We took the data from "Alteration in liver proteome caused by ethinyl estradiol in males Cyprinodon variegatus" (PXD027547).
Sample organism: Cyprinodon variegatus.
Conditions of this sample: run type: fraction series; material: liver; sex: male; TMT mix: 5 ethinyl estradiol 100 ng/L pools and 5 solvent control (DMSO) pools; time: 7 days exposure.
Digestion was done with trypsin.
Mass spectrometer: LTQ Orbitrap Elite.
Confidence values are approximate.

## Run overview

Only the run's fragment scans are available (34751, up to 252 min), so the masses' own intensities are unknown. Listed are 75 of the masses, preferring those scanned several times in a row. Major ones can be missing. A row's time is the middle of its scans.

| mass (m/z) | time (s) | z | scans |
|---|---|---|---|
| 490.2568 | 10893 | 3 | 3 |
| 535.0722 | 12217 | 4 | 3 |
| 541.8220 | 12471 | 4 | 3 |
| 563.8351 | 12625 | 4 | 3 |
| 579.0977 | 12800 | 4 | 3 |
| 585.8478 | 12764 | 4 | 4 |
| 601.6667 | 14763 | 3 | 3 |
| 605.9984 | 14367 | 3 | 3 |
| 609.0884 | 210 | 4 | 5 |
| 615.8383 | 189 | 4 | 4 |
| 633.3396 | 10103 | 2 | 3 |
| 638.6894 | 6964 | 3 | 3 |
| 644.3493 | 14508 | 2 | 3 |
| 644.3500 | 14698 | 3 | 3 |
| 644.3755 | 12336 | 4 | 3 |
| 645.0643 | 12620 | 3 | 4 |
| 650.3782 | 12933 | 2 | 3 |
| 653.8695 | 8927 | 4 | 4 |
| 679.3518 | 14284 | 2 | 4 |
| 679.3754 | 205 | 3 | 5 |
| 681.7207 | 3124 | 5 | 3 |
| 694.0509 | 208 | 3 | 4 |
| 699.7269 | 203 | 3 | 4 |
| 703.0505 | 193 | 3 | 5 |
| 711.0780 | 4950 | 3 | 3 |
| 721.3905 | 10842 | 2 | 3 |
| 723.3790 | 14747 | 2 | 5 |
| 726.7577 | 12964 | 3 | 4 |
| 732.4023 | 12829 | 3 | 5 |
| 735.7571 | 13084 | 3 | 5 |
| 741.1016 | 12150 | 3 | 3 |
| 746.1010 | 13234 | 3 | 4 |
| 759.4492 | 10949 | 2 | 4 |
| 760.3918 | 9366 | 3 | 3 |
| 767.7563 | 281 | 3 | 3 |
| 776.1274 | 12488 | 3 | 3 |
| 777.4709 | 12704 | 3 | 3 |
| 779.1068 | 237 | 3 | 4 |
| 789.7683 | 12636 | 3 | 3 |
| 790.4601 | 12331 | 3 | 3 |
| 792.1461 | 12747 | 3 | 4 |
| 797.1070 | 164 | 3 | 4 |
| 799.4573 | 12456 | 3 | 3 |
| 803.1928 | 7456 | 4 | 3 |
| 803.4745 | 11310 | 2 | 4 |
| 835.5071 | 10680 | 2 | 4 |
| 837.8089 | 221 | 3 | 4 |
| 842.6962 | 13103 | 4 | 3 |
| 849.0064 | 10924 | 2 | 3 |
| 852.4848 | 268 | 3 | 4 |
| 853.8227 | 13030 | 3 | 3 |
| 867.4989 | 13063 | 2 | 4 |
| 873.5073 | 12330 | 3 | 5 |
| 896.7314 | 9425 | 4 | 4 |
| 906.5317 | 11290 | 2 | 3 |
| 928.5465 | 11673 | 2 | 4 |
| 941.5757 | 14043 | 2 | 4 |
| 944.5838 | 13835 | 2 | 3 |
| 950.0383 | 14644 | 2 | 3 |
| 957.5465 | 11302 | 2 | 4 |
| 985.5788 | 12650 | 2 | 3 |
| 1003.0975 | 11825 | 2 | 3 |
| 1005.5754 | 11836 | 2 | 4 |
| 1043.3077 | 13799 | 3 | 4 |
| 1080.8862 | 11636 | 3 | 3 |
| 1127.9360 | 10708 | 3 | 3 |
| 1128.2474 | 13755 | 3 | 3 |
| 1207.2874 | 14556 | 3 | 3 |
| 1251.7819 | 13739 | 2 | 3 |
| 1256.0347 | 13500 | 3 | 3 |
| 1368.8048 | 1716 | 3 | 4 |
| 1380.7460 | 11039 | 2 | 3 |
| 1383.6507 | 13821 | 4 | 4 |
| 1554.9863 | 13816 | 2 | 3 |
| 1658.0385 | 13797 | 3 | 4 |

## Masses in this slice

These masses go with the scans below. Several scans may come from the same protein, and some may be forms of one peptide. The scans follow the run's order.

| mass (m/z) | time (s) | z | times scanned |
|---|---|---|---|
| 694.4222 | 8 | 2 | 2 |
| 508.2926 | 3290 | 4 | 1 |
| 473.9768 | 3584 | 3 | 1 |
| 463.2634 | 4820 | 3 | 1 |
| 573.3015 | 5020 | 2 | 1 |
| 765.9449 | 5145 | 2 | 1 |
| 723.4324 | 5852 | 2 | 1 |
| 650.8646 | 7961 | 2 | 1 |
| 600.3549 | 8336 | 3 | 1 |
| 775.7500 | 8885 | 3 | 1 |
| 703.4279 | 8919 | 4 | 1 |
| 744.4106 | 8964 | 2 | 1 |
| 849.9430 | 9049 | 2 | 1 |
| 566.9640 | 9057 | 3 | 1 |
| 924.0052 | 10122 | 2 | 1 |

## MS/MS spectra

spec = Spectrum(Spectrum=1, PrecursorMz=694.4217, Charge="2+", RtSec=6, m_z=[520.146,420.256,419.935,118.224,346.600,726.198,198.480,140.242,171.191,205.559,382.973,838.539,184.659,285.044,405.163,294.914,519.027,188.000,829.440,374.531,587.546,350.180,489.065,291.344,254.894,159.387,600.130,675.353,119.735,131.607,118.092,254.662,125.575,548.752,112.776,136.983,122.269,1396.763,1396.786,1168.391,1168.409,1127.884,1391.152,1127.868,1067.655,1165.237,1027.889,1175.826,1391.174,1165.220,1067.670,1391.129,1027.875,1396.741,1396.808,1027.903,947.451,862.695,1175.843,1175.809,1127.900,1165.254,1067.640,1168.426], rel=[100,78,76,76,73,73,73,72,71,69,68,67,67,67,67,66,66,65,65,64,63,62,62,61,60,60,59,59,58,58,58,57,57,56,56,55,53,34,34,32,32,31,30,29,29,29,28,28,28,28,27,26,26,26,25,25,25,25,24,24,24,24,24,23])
Peak identities: -
ID: no confident match

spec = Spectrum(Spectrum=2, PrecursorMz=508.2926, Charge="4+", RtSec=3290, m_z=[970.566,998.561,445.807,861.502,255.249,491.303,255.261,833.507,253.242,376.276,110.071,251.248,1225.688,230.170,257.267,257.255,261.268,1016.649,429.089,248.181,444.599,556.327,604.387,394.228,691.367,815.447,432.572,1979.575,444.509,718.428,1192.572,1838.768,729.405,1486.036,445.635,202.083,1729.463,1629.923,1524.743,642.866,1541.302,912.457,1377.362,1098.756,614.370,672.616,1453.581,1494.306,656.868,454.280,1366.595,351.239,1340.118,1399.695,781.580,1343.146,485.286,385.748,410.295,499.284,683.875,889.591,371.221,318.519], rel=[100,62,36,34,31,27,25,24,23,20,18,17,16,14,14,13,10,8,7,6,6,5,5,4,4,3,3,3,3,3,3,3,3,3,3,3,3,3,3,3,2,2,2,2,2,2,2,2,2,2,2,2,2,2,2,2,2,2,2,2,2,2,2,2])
Peak identities: 376.276 (y1 +K[+229.1629]), 491.303 (y2 +D), 604.387 (y3 +I), 718.428 (y4 +N), 351.239 (b2++ +[+229.1629]-K[+229.1629]N), 861.502 (b3 +C[+57.0215]), 998.561 (b4 +H), 556.327 (b5++ +L), 371.221 (b5+++), 1225.688 (b6 +N), 656.868 (b7++ +S), 394.228 (y5-H2O++), 833.507 (a3), 970.566 (a4), 110.071 (imm. H), 230.170 (intact tag)
ID: [+229.1629]-K[+229.1629]NC[+57.0215]HLNSNIDK[+229.1629]
Confidence in the match: 0.99
Lower-ranked matches: nothing close
Protein: isopentenyl-diphosphate Delta-isomerase (A0A3Q2DI79)

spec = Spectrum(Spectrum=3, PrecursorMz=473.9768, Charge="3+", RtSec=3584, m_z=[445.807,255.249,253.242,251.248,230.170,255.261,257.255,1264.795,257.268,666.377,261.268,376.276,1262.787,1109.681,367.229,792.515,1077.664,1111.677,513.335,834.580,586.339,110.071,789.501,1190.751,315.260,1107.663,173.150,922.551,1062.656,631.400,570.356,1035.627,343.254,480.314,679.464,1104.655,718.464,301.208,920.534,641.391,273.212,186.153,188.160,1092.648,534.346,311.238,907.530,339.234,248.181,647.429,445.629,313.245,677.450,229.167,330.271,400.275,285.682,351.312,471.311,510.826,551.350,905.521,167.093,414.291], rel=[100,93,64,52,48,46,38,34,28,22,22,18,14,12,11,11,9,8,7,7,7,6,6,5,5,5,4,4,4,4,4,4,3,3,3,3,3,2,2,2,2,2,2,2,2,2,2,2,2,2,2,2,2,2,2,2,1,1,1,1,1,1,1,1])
Peak identities: 376.276 (y1 +K[+229.1629]), 834.580 (y3 +TK[+229.1629]), 510.826 (y5++ +AD), 1077.664 (y6 +G), 343.254 (b1 +[+229.1629]-I), 400.275 (b2 +G), 471.311 (b3 +A), 586.339 (b4 +D), 315.260 (a1), 230.170 (intact tag)
ID: [+229.1629]-IGADTK[+229.1629]K[+229.1629]
Confidence in the match: 0.90
Lower-ranked matches: nothing close
Protein: isopentenyl-diphosphate Delta-isomerase (A0A3Q2DI79)

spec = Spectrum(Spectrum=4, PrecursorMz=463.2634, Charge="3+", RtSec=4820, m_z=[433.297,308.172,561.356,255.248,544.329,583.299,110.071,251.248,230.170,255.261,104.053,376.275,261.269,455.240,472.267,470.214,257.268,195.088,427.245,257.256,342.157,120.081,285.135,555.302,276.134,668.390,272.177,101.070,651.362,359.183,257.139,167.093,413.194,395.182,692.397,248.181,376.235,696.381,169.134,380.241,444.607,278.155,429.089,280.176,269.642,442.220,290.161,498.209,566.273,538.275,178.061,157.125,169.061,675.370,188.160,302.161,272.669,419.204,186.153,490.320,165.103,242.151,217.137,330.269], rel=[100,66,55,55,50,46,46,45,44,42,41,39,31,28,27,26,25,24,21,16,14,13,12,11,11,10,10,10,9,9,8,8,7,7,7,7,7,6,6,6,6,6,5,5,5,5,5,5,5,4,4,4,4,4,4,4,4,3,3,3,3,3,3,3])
Peak identities: 376.275 (y1 +K[+229.1629]), 433.297 (y2 +G), 561.356 (y3 +Q), 692.397 (y4 +M), 308.172 (b3 +IGH), 455.240 (b4 +F), 583.299 (b5 +Q), 696.381 (b6 +L), 544.329 (y3-NH3), 272.669 (y3-NH3++), 675.370 (y4-NH3), 290.161 (b3-H2O), 566.273 (b5-NH3), 280.176 (a3), 427.245 (a4), 555.302 (a5), 668.390 (a6), 167.093 (internal GH-CO), 195.088 (internal GH), 242.151 (internal QL), 257.139 (internal HF-CO), 276.134 (internal FQ), 285.135 (internal HF), 342.157 (internal GHF), 413.194 (internal HFQ), 470.214 (internal GHFQ), 101.070 (imm. Q), 104.053 (imm. M), 110.071 (imm. H), 120.081 (imm. F), 230.170 (intact tag)
ID: IGHFQLMQGK[+229.1629]
Confidence in the match: 0.99
Lower-ranked matches: nothing close
Protein: Isovaleryl-CoA dehydrogenase, mitochondrial (A0A3Q2E138)

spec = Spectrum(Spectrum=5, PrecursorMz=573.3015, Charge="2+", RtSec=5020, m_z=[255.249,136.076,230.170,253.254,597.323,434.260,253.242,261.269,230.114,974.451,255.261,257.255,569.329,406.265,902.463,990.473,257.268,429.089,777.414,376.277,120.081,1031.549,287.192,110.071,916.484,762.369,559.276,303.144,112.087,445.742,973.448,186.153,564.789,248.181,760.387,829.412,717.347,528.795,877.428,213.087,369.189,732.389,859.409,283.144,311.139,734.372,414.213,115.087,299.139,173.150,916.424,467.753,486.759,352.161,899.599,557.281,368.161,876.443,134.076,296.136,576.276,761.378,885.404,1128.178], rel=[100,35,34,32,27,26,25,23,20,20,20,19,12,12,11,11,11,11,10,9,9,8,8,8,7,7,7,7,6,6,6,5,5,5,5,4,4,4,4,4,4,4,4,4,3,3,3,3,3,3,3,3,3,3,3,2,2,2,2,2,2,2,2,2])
Peak identities: 230.114 (y2 +PN), 859.409 (y6), 287.192 (b1 +[+229.1629]-G), 434.260 (b2 +F), 597.323 (b3 +Y), 760.387 (b4 +Y), 916.484 (b5 +R), 213.087 (y2-NH3), 369.189 (y3-NH3), 406.265 (a2), 569.329 (a3), 732.389 (a4), 564.789 (precursor-NH3++), 112.087 (imm. R-NH3), 120.081 (imm. F), 136.076 (imm. Y), 230.170 (intact tag)
ID: [+229.1629]-GFYYRPN
Confidence in the match: 0.90
Lower-ranked matches: nothing close
Protein: Insulin (A0A3Q2E747)

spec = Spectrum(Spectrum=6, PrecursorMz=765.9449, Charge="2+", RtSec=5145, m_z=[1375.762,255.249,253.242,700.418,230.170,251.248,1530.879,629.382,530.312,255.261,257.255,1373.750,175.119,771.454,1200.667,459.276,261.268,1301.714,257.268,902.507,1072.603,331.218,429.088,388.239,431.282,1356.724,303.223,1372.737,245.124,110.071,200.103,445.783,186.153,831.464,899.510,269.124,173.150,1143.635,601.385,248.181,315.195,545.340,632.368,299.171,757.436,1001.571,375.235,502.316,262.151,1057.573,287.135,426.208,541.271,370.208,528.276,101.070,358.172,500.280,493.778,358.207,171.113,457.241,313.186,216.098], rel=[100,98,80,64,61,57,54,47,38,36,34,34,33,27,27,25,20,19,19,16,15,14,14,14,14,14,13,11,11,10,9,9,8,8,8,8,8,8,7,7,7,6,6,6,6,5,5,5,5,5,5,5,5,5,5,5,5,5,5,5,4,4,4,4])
Peak identities: 175.119 (y1 +R), 262.151 (y2 +S), 375.235 (y3 +L), 545.340 (y5 +AV), 632.368 (y6 +S), 831.464 (y8 +AQ), 902.507 (y9 +A), 1001.571 (y10 +V), 1072.603 (y11 +A), 1143.635 (y12 +A), 1200.667 (y13 +G), 331.218 (b1 +[+229.1629]-T), 388.239 (b2 +G), 459.276 (b3 +A), 530.312 (b4 +A), 629.382 (b5 +V), 700.418 (b6 +A), 771.454 (b7 +A), 899.510 (b8 +Q), 1057.573 (b10 +SA), 245.124 (y2-NH3), 358.207 (y3-NH3), 303.223 (a1), 431.282 (a3), 502.316 (a4), 601.385 (a5), 757.436 (precursor-NH3++), 1530.879 (precursor), 200.103 (internal GAA), 269.124 (internal AQS-H2O), 287.135 (internal AQS), 299.171 (internal GAAV), 313.186 (internal AAVA), 358.172 (internal AAQS), 370.208 (internal VAAQ), 101.070 (imm. Q), 230.170 (intact tag)
ID: [+229.1629]-TGAAVAAQSAVLSR
Confidence in the match: 0.99
Lower-ranked matches: nothing close
Protein: Sulfide:quinone oxidoreductase, mitochondrial (A0A3Q2CNB5)

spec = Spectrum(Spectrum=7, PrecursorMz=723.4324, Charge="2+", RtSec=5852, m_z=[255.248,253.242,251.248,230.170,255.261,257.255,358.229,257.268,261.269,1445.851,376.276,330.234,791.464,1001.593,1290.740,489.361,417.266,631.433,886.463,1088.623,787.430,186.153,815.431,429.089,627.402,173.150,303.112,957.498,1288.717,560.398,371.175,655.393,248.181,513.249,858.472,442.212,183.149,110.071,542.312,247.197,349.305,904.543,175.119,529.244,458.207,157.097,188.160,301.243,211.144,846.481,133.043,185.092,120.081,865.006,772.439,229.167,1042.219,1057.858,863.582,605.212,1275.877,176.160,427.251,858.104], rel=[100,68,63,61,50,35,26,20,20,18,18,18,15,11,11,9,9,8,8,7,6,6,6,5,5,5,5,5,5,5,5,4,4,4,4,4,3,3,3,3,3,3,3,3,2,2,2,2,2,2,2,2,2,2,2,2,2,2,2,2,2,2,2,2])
Peak identities: 376.276 (y1 +K[+229.1629]), 489.361 (y2 +L), 560.398 (y3 +A), 631.433 (y4 +A), 791.464 (y5 +C[+57.0215]), 904.543 (y6 +I), 1001.593 (y7 +P), 1088.623 (y8 +S), 358.229 (b1 +[+229.1629]-Q), 542.312 (b3 +SP), 655.393 (b4 +I), 815.431 (b5 +C[+57.0215]), 886.463 (b6 +A), 957.498 (b7 +A), 427.251 (b2-H2O), 330.234 (a1), 417.266 (a2), 627.402 (a4), 787.430 (a5), 858.472 (a6), 1445.851 (precursor), 303.112 (internal C[+57.0215]AA), 371.175 (internal PIC[+57.0215]), 442.212 (internal PIC[+57.0215]A), 458.207 (internal SPIC[+57.0215]), 513.249 (internal PIC[+57.0215]AA), 133.043 (imm. C(cam)), 230.170 (intact tag)
ID: [+229.1629]-QSPIC[+57.0215]AALK[+229.1629]
Confidence in the match: 0.99
Lower-ranked matches: nothing close
Protein: NAD-dependent protein deacylase sirtuin-5, mitochondrial (SIRT5, A0A3Q2G5X5)

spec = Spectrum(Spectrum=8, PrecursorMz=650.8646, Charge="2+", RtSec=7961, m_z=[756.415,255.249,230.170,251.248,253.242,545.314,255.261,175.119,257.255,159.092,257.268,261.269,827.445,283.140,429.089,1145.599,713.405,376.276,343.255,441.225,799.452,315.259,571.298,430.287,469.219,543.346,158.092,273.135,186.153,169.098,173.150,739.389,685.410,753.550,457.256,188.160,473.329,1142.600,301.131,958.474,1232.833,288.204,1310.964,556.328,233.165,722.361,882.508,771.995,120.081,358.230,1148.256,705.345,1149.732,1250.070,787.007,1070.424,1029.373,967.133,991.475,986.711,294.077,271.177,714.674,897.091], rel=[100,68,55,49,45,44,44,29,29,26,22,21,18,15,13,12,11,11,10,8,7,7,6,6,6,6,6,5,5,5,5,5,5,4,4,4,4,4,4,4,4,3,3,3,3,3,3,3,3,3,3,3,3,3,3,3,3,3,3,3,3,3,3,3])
Peak identities: 175.119 (y1 +R), 288.204 (y2 +L), 756.415 (y6), 958.474 (y8 +SD), 343.255 (b1 +[+229.1629]-L), 430.287 (b2 +S), 545.314 (b3 +D), 713.405 (b5 +PA), 827.445 (b6 +N), 158.092 (y1-NH3), 271.177 (y2-NH3), 457.256 (y3-NH3), 571.298 (y4-NH3), 739.389 (y6-NH3), 315.259 (a1), 685.410 (a5), 799.452 (a6), 283.140 (internal PAN), 469.219 (internal PANW), 159.092 (imm. W), 230.170 (intact tag)
ID: [+229.1629]-LSDPANWLR
Confidence in the match: 0.99
Lower-ranked matches: nothing close
Protein: Cadherin 2 (A0A3Q2DI73)

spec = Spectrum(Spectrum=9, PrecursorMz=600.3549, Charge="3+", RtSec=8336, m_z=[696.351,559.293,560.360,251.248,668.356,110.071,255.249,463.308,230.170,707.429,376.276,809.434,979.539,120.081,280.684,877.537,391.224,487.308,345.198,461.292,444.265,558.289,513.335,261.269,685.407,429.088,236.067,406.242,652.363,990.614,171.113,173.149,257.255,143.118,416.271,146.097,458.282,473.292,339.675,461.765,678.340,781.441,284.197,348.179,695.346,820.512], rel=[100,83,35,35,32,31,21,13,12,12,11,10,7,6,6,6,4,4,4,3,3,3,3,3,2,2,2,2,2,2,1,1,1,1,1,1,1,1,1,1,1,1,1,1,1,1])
Peak identities: 376.276 (y1 +K[+229.1629]), 463.308 (y2 +S), 560.360 (y3 +P), 280.684 (y3++), 707.429 (y4 +F), 820.512 (y5 +I), 877.537 (y6 +G), 990.614 (y7 +L), 345.198 (b1 +[+229.1629]-D), 444.265 (b2 +V), 559.293 (b3 +D), 696.351 (b4 +H), 809.434 (b5 +I), 461.765 (b6++ +L), 979.539 (b7 +G), 678.340 (b4-H2O), 339.675 (b4-H2O++), 416.271 (a2), 668.356 (a4), 781.441 (a5), 143.118 (internal LG-CO), 171.113 (internal LG), 284.197 (internal ILG), 110.071 (imm. H), 120.081 (imm. F), 230.170 (intact tag)
ID: [+229.1629]-DVDHILGIFPSK[+229.1629]
Confidence in the match: 0.99
Lower-ranked matches: nothing close
Protein: Insulin (A0A3Q2E747)

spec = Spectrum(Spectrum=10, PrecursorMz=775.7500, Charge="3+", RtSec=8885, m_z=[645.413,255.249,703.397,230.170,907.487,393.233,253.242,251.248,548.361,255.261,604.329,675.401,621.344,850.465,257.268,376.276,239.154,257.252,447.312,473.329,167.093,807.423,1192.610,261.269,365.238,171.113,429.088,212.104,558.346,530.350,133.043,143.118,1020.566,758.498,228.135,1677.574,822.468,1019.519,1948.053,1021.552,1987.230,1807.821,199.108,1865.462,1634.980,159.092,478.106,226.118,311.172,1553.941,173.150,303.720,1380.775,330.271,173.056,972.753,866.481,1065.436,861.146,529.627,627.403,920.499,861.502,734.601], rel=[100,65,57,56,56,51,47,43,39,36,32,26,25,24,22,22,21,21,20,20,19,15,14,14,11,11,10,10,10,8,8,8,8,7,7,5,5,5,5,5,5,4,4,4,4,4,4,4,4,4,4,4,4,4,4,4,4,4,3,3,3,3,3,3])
Peak identities: 376.276 (y1 +K[+229.1629]), 447.312 (y2 +A), 548.361 (y3 +T), 645.413 (y4 +P), 758.498 (y5 +L), 393.233 (b1 +[+229.1629]-Y), 604.329 (b3 +PN), 703.397 (b4 +V), 850.465 (b5 +F), 907.487 (b6 +G), 1020.566 (b7 +I), 1192.610 (b9 +GD), 530.350 (y3-H2O), 627.403 (y4-H2O), 365.238 (a1), 675.401 (a4), 822.468 (a5), 143.118 (internal GI-CO), 171.113 (internal GI), 173.056 (internal GD), 199.108 (internal PT), 212.104 (internal PN), 228.135 (internal NL), 311.172 (internal PNV), 133.043 (imm. C(cam)), 230.170 (intact tag)
ID: [+229.1629]-YPNVFGIGDC[+57.0215]TNLPTAK[+229.1629]
Confidence in the match: 0.99
Lower-ranked matches: nothing close
Protein: Sulfide:quinone oxidoreductase, mitochondrial (A0A3Q2CNB5)

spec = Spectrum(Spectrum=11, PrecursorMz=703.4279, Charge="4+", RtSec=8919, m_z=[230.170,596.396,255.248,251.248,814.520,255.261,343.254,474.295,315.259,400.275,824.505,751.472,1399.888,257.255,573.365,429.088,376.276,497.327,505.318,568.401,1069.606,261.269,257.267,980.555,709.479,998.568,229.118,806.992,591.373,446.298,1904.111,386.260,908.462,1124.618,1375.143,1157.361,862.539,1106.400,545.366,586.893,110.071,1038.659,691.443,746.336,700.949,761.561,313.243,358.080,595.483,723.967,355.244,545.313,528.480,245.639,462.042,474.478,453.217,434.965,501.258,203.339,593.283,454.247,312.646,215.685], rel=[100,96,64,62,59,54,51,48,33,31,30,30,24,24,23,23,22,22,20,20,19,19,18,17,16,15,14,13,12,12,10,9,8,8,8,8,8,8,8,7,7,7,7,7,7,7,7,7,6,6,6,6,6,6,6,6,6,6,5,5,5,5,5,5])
Peak identities: 376.276 (y1 +K[+229.1629]), 505.318 (y2 +E), 814.520 (y5 +PVL), 1399.888 (y8 +EVK[+229.1629]), 343.254 (b1 +[+229.1629]-I), 400.275 (b2 +G), 497.327 (b3 +P), 596.396 (b4 +V), 709.479 (b5 +L), 824.505 (b6 +D), 998.568 (b8 +SS), 1069.606 (b9 +A), 691.443 (y8-H2O++), 862.539 (y11-H2O++), 980.555 (b8-H2O), 315.259 (a1), 568.401 (a4), 230.170 (intact tag)
ID: [+229.1629]-IGPVLDSSALQTEVK[+229.1629]PVLEK[+229.1629]
Confidence in the match: 0.99
Lower-ranked matches: nothing close
Protein: Protein phosphatase 2, regulatory subunit A, beta a (A0A3Q2EBT7)

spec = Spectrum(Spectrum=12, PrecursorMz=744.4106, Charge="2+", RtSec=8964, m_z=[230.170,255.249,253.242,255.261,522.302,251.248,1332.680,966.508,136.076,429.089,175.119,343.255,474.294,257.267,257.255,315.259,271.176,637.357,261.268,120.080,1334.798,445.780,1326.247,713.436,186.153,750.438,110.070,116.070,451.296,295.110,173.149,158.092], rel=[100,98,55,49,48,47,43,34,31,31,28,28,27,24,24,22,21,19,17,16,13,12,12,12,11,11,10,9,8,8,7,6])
Peak identities: 175.119 (y1 +R), 522.302 (y4 +AYL), 343.255 (b1 +[+229.1629]-I), 474.294 (b2 +M), 637.357 (b3 +Y), 750.438 (b4 +L), 966.508 (b6 +TD), 158.092 (y1-NH3), 271.176 (y2-NH3), 315.259 (a1), 136.076 (imm. Y), 230.170 (intact tag)
ID: [+229.1629]-IMYLTDAYLR
Confidence in the match: 0.99
Lower-ranked matches: nothing close
Protein: Sulfide:quinone oxidoreductase, mitochondrial (A0A3Q2CNB5)

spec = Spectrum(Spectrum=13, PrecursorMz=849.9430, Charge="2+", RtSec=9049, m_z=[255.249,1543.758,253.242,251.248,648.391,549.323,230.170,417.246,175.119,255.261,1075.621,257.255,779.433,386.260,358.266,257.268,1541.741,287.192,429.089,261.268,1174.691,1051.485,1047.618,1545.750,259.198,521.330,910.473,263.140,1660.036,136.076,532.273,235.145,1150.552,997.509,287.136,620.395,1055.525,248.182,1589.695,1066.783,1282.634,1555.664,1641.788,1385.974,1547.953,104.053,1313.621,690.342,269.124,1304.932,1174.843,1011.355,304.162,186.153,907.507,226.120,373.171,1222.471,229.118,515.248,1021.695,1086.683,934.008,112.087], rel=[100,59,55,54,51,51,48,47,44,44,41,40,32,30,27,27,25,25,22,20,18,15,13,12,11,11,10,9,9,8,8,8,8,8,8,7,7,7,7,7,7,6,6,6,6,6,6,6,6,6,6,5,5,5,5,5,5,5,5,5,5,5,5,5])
Peak identities: 175.119 (y1 +R), 304.162 (y2 +E), 417.246 (y3 +L), 532.273 (y4 +D), 1051.485 (y9), 1150.552 (y10 +V), 1313.621 (y11 +Y), 287.192 (b1 +[+229.1629]-G), 386.260 (b2 +V), 549.323 (b3 +Y), 648.391 (b4 +V), 779.433 (b5 +M), 910.473 (b6 +M), 997.509 (b7 +S), 1282.634 (b10 +GLD), 287.136 (y2-NH3), 515.248 (y4-NH3), 259.198 (a1), 358.266 (a2), 521.330 (a3), 620.395 (a4), 373.171 (internal SGLD), 104.053 (imm. M), 112.087 (imm. R-NH3), 136.076 (imm. Y), 230.170 (intact tag)
ID: [+229.1629]-GVYVMMSGLDLER
Confidence in the match: 0.99
Lower-ranked matches: nothing close
Protein: Isovaleryl-CoA dehydrogenase, mitochondrial (A0A3Q2E138)

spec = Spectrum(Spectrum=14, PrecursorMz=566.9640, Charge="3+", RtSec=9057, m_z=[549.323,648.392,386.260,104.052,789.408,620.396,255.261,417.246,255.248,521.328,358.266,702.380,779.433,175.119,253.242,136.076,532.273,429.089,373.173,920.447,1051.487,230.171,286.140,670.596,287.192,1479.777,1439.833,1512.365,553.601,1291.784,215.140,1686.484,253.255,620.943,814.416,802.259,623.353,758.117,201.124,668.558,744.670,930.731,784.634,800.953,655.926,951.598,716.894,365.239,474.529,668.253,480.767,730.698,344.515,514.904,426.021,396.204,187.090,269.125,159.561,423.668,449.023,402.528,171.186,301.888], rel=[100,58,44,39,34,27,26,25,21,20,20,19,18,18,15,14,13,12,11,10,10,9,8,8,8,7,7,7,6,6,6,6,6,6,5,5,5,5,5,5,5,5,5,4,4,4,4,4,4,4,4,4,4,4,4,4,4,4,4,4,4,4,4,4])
Same neutral mass as scan 13, at another charge and at about the same time. Recurring here: that scan's b2, b3, b4, b5, y1, y3, y4 and y9.
Peak identities: 175.119 (y1 +R), 417.246 (y3 +LE), 532.273 (y4 +D), 702.380 (y6 +GL), 789.408 (y7 +S), 920.447 (y8 +M), 1051.487 (y9 +M), 287.192 (b1 +[+229.1629]-G), 386.260 (b2 +V), 549.323 (b3 +Y), 648.392 (b4 +V), 779.433 (b5 +M), 358.266 (a2), 521.328 (a3), 620.396 (a4), 286.140 (internal GLD), 373.173 (internal SGLD), 104.052 (imm. M), 136.076 (imm. Y), 230.171 (intact tag)
ID: [+229.1629]-GVYVMMSGLDLER
Confidence in the match: 0.99
Lower-ranked matches: nothing close
Protein: Isovaleryl-CoA dehydrogenase, mitochondrial (A0A3Q2E138)

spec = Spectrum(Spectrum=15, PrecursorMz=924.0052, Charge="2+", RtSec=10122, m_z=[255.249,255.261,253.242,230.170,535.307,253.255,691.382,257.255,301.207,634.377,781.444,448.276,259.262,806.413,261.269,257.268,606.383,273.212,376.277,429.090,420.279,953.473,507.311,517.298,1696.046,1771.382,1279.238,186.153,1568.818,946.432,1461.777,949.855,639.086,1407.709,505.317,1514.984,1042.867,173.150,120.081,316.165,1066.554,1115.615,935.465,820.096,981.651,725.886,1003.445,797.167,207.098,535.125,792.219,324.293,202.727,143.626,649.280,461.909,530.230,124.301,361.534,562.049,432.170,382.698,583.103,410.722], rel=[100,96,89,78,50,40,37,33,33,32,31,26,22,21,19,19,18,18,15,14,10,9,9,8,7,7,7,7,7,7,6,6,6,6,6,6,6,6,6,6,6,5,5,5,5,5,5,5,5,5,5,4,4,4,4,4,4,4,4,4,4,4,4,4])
Peak identities: 376.277 (y1 +K[+229.1629]), 505.317 (y2 +E), 691.382 (y4 +GE), 806.413 (y5 +N[+0.9840]), 953.473 (y6 +F), 1066.554 (y7 +I), 301.207 (b1 +[+229.1629]-A), 448.276 (b2 +F), 535.307 (b3 +S), 634.377 (b4 +V), 781.444 (b5 +F), 935.465 (y6-H2O), 517.298 (b3-H2O), 273.212 (a1), 420.279 (a2), 507.311 (a3), 606.383 (a4), 120.081 (imm. F), 230.170 (intact tag)
ID: [+229.1629]-AFSVFIFN[+0.9840]GEEK[+229.1629]
Confidence in the match: 0.99
Lower-ranked matches: nothing close
Protein: isopentenyl-diphosphate Delta-isomerase (A0A3Q2DI79)

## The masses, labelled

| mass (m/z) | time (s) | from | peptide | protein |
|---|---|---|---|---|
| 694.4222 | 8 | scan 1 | no label | - |
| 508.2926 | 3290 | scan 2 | [+229.1629]-K[+229.1629]NC[+57.0215]HLNSNIDK[+229.1629] | isopentenyl-diphosphate Delta-isomerase (A0A3Q2DI79) |
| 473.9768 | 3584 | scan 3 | [+229.1629]-IGADTK[+229.1629]K[+229.1629] | isopentenyl-diphosphate Delta-isomerase (A0A3Q2DI79) |
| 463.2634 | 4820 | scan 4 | IGHFQLMQGK[+229.1629] | Isovaleryl-CoA dehydrogenase, mitochondrial (A0A3Q2E138) |
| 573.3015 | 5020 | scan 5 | [+229.1629]-GFYYRPN | Insulin (A0A3Q2E747) |
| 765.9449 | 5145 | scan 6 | [+229.1629]-TGAAVAAQSAVLSR | Sulfide:quinone oxidoreductase, mitochondrial (A0A3Q2CNB5) |
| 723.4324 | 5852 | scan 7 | [+229.1629]-QSPIC[+57.0215]AALK[+229.1629] | SIRT5 |
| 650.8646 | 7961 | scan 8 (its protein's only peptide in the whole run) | [+229.1629]-LSDPANWLR | Cadherin 2 (A0A3Q2DI73) (rests on one peptide) |
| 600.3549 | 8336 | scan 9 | [+229.1629]-DVDHILGIFPSK[+229.1629] | Insulin (A0A3Q2E747) |
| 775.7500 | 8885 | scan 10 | [+229.1629]-YPNVFGIGDC[+57.0215]TNLPTAK[+229.1629] | Sulfide:quinone oxidoreductase, mitochondrial (A0A3Q2CNB5) |
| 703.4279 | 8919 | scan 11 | [+229.1629]-IGPVLDSSALQTEVK[+229.1629]PVLEK[+229.1629] | Protein phosphatase 2, regulatory subunit A, beta a (A0A3Q2EBT7) |
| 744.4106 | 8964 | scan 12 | [+229.1629]-IMYLTDAYLR | Sulfide:quinone oxidoreductase, mitochondrial (A0A3Q2CNB5) |
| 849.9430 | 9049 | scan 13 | [+229.1629]-GVYVMMSGLDLER | Isovaleryl-CoA dehydrogenase, mitochondrial (A0A3Q2E138) |
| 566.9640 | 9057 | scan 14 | [+229.1629]-GVYVMMSGLDLER | Isovaleryl-CoA dehydrogenase, mitochondrial (A0A3Q2E138) |
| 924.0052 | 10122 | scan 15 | [+229.1629]-AFSVFIFN[+0.9840]GEEK[+229.1629] | isopentenyl-diphosphate Delta-isomerase (A0A3Q2DI79) |

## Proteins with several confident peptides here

- Scans 2, 3 and 15: 3 peptides of isopentenyl-diphosphate Delta-isomerase (A0A3Q2DI79). These scans cover residues 93-109 and 115-126 of its 289 residues.
- Scans 4, 13 and 14: 2 peptides of Isovaleryl-CoA dehydrogenase, mitochondrial (A0A3Q2E138). These scans cover residues 274-286 and 318-327 of its 425 residues.
- Scans 5 and 9: 2 peptides of Insulin (A0A3Q2E747). These scans cover residues 71-77 and 79-90 of its 140 residues.
- Scans 6, 10 and 12: 3 peptides of Sulfide:quinone oxidoreductase, mitochondrial (A0A3Q2CNB5). These scans cover residues 196-205 and 316-346 of its 438 residues.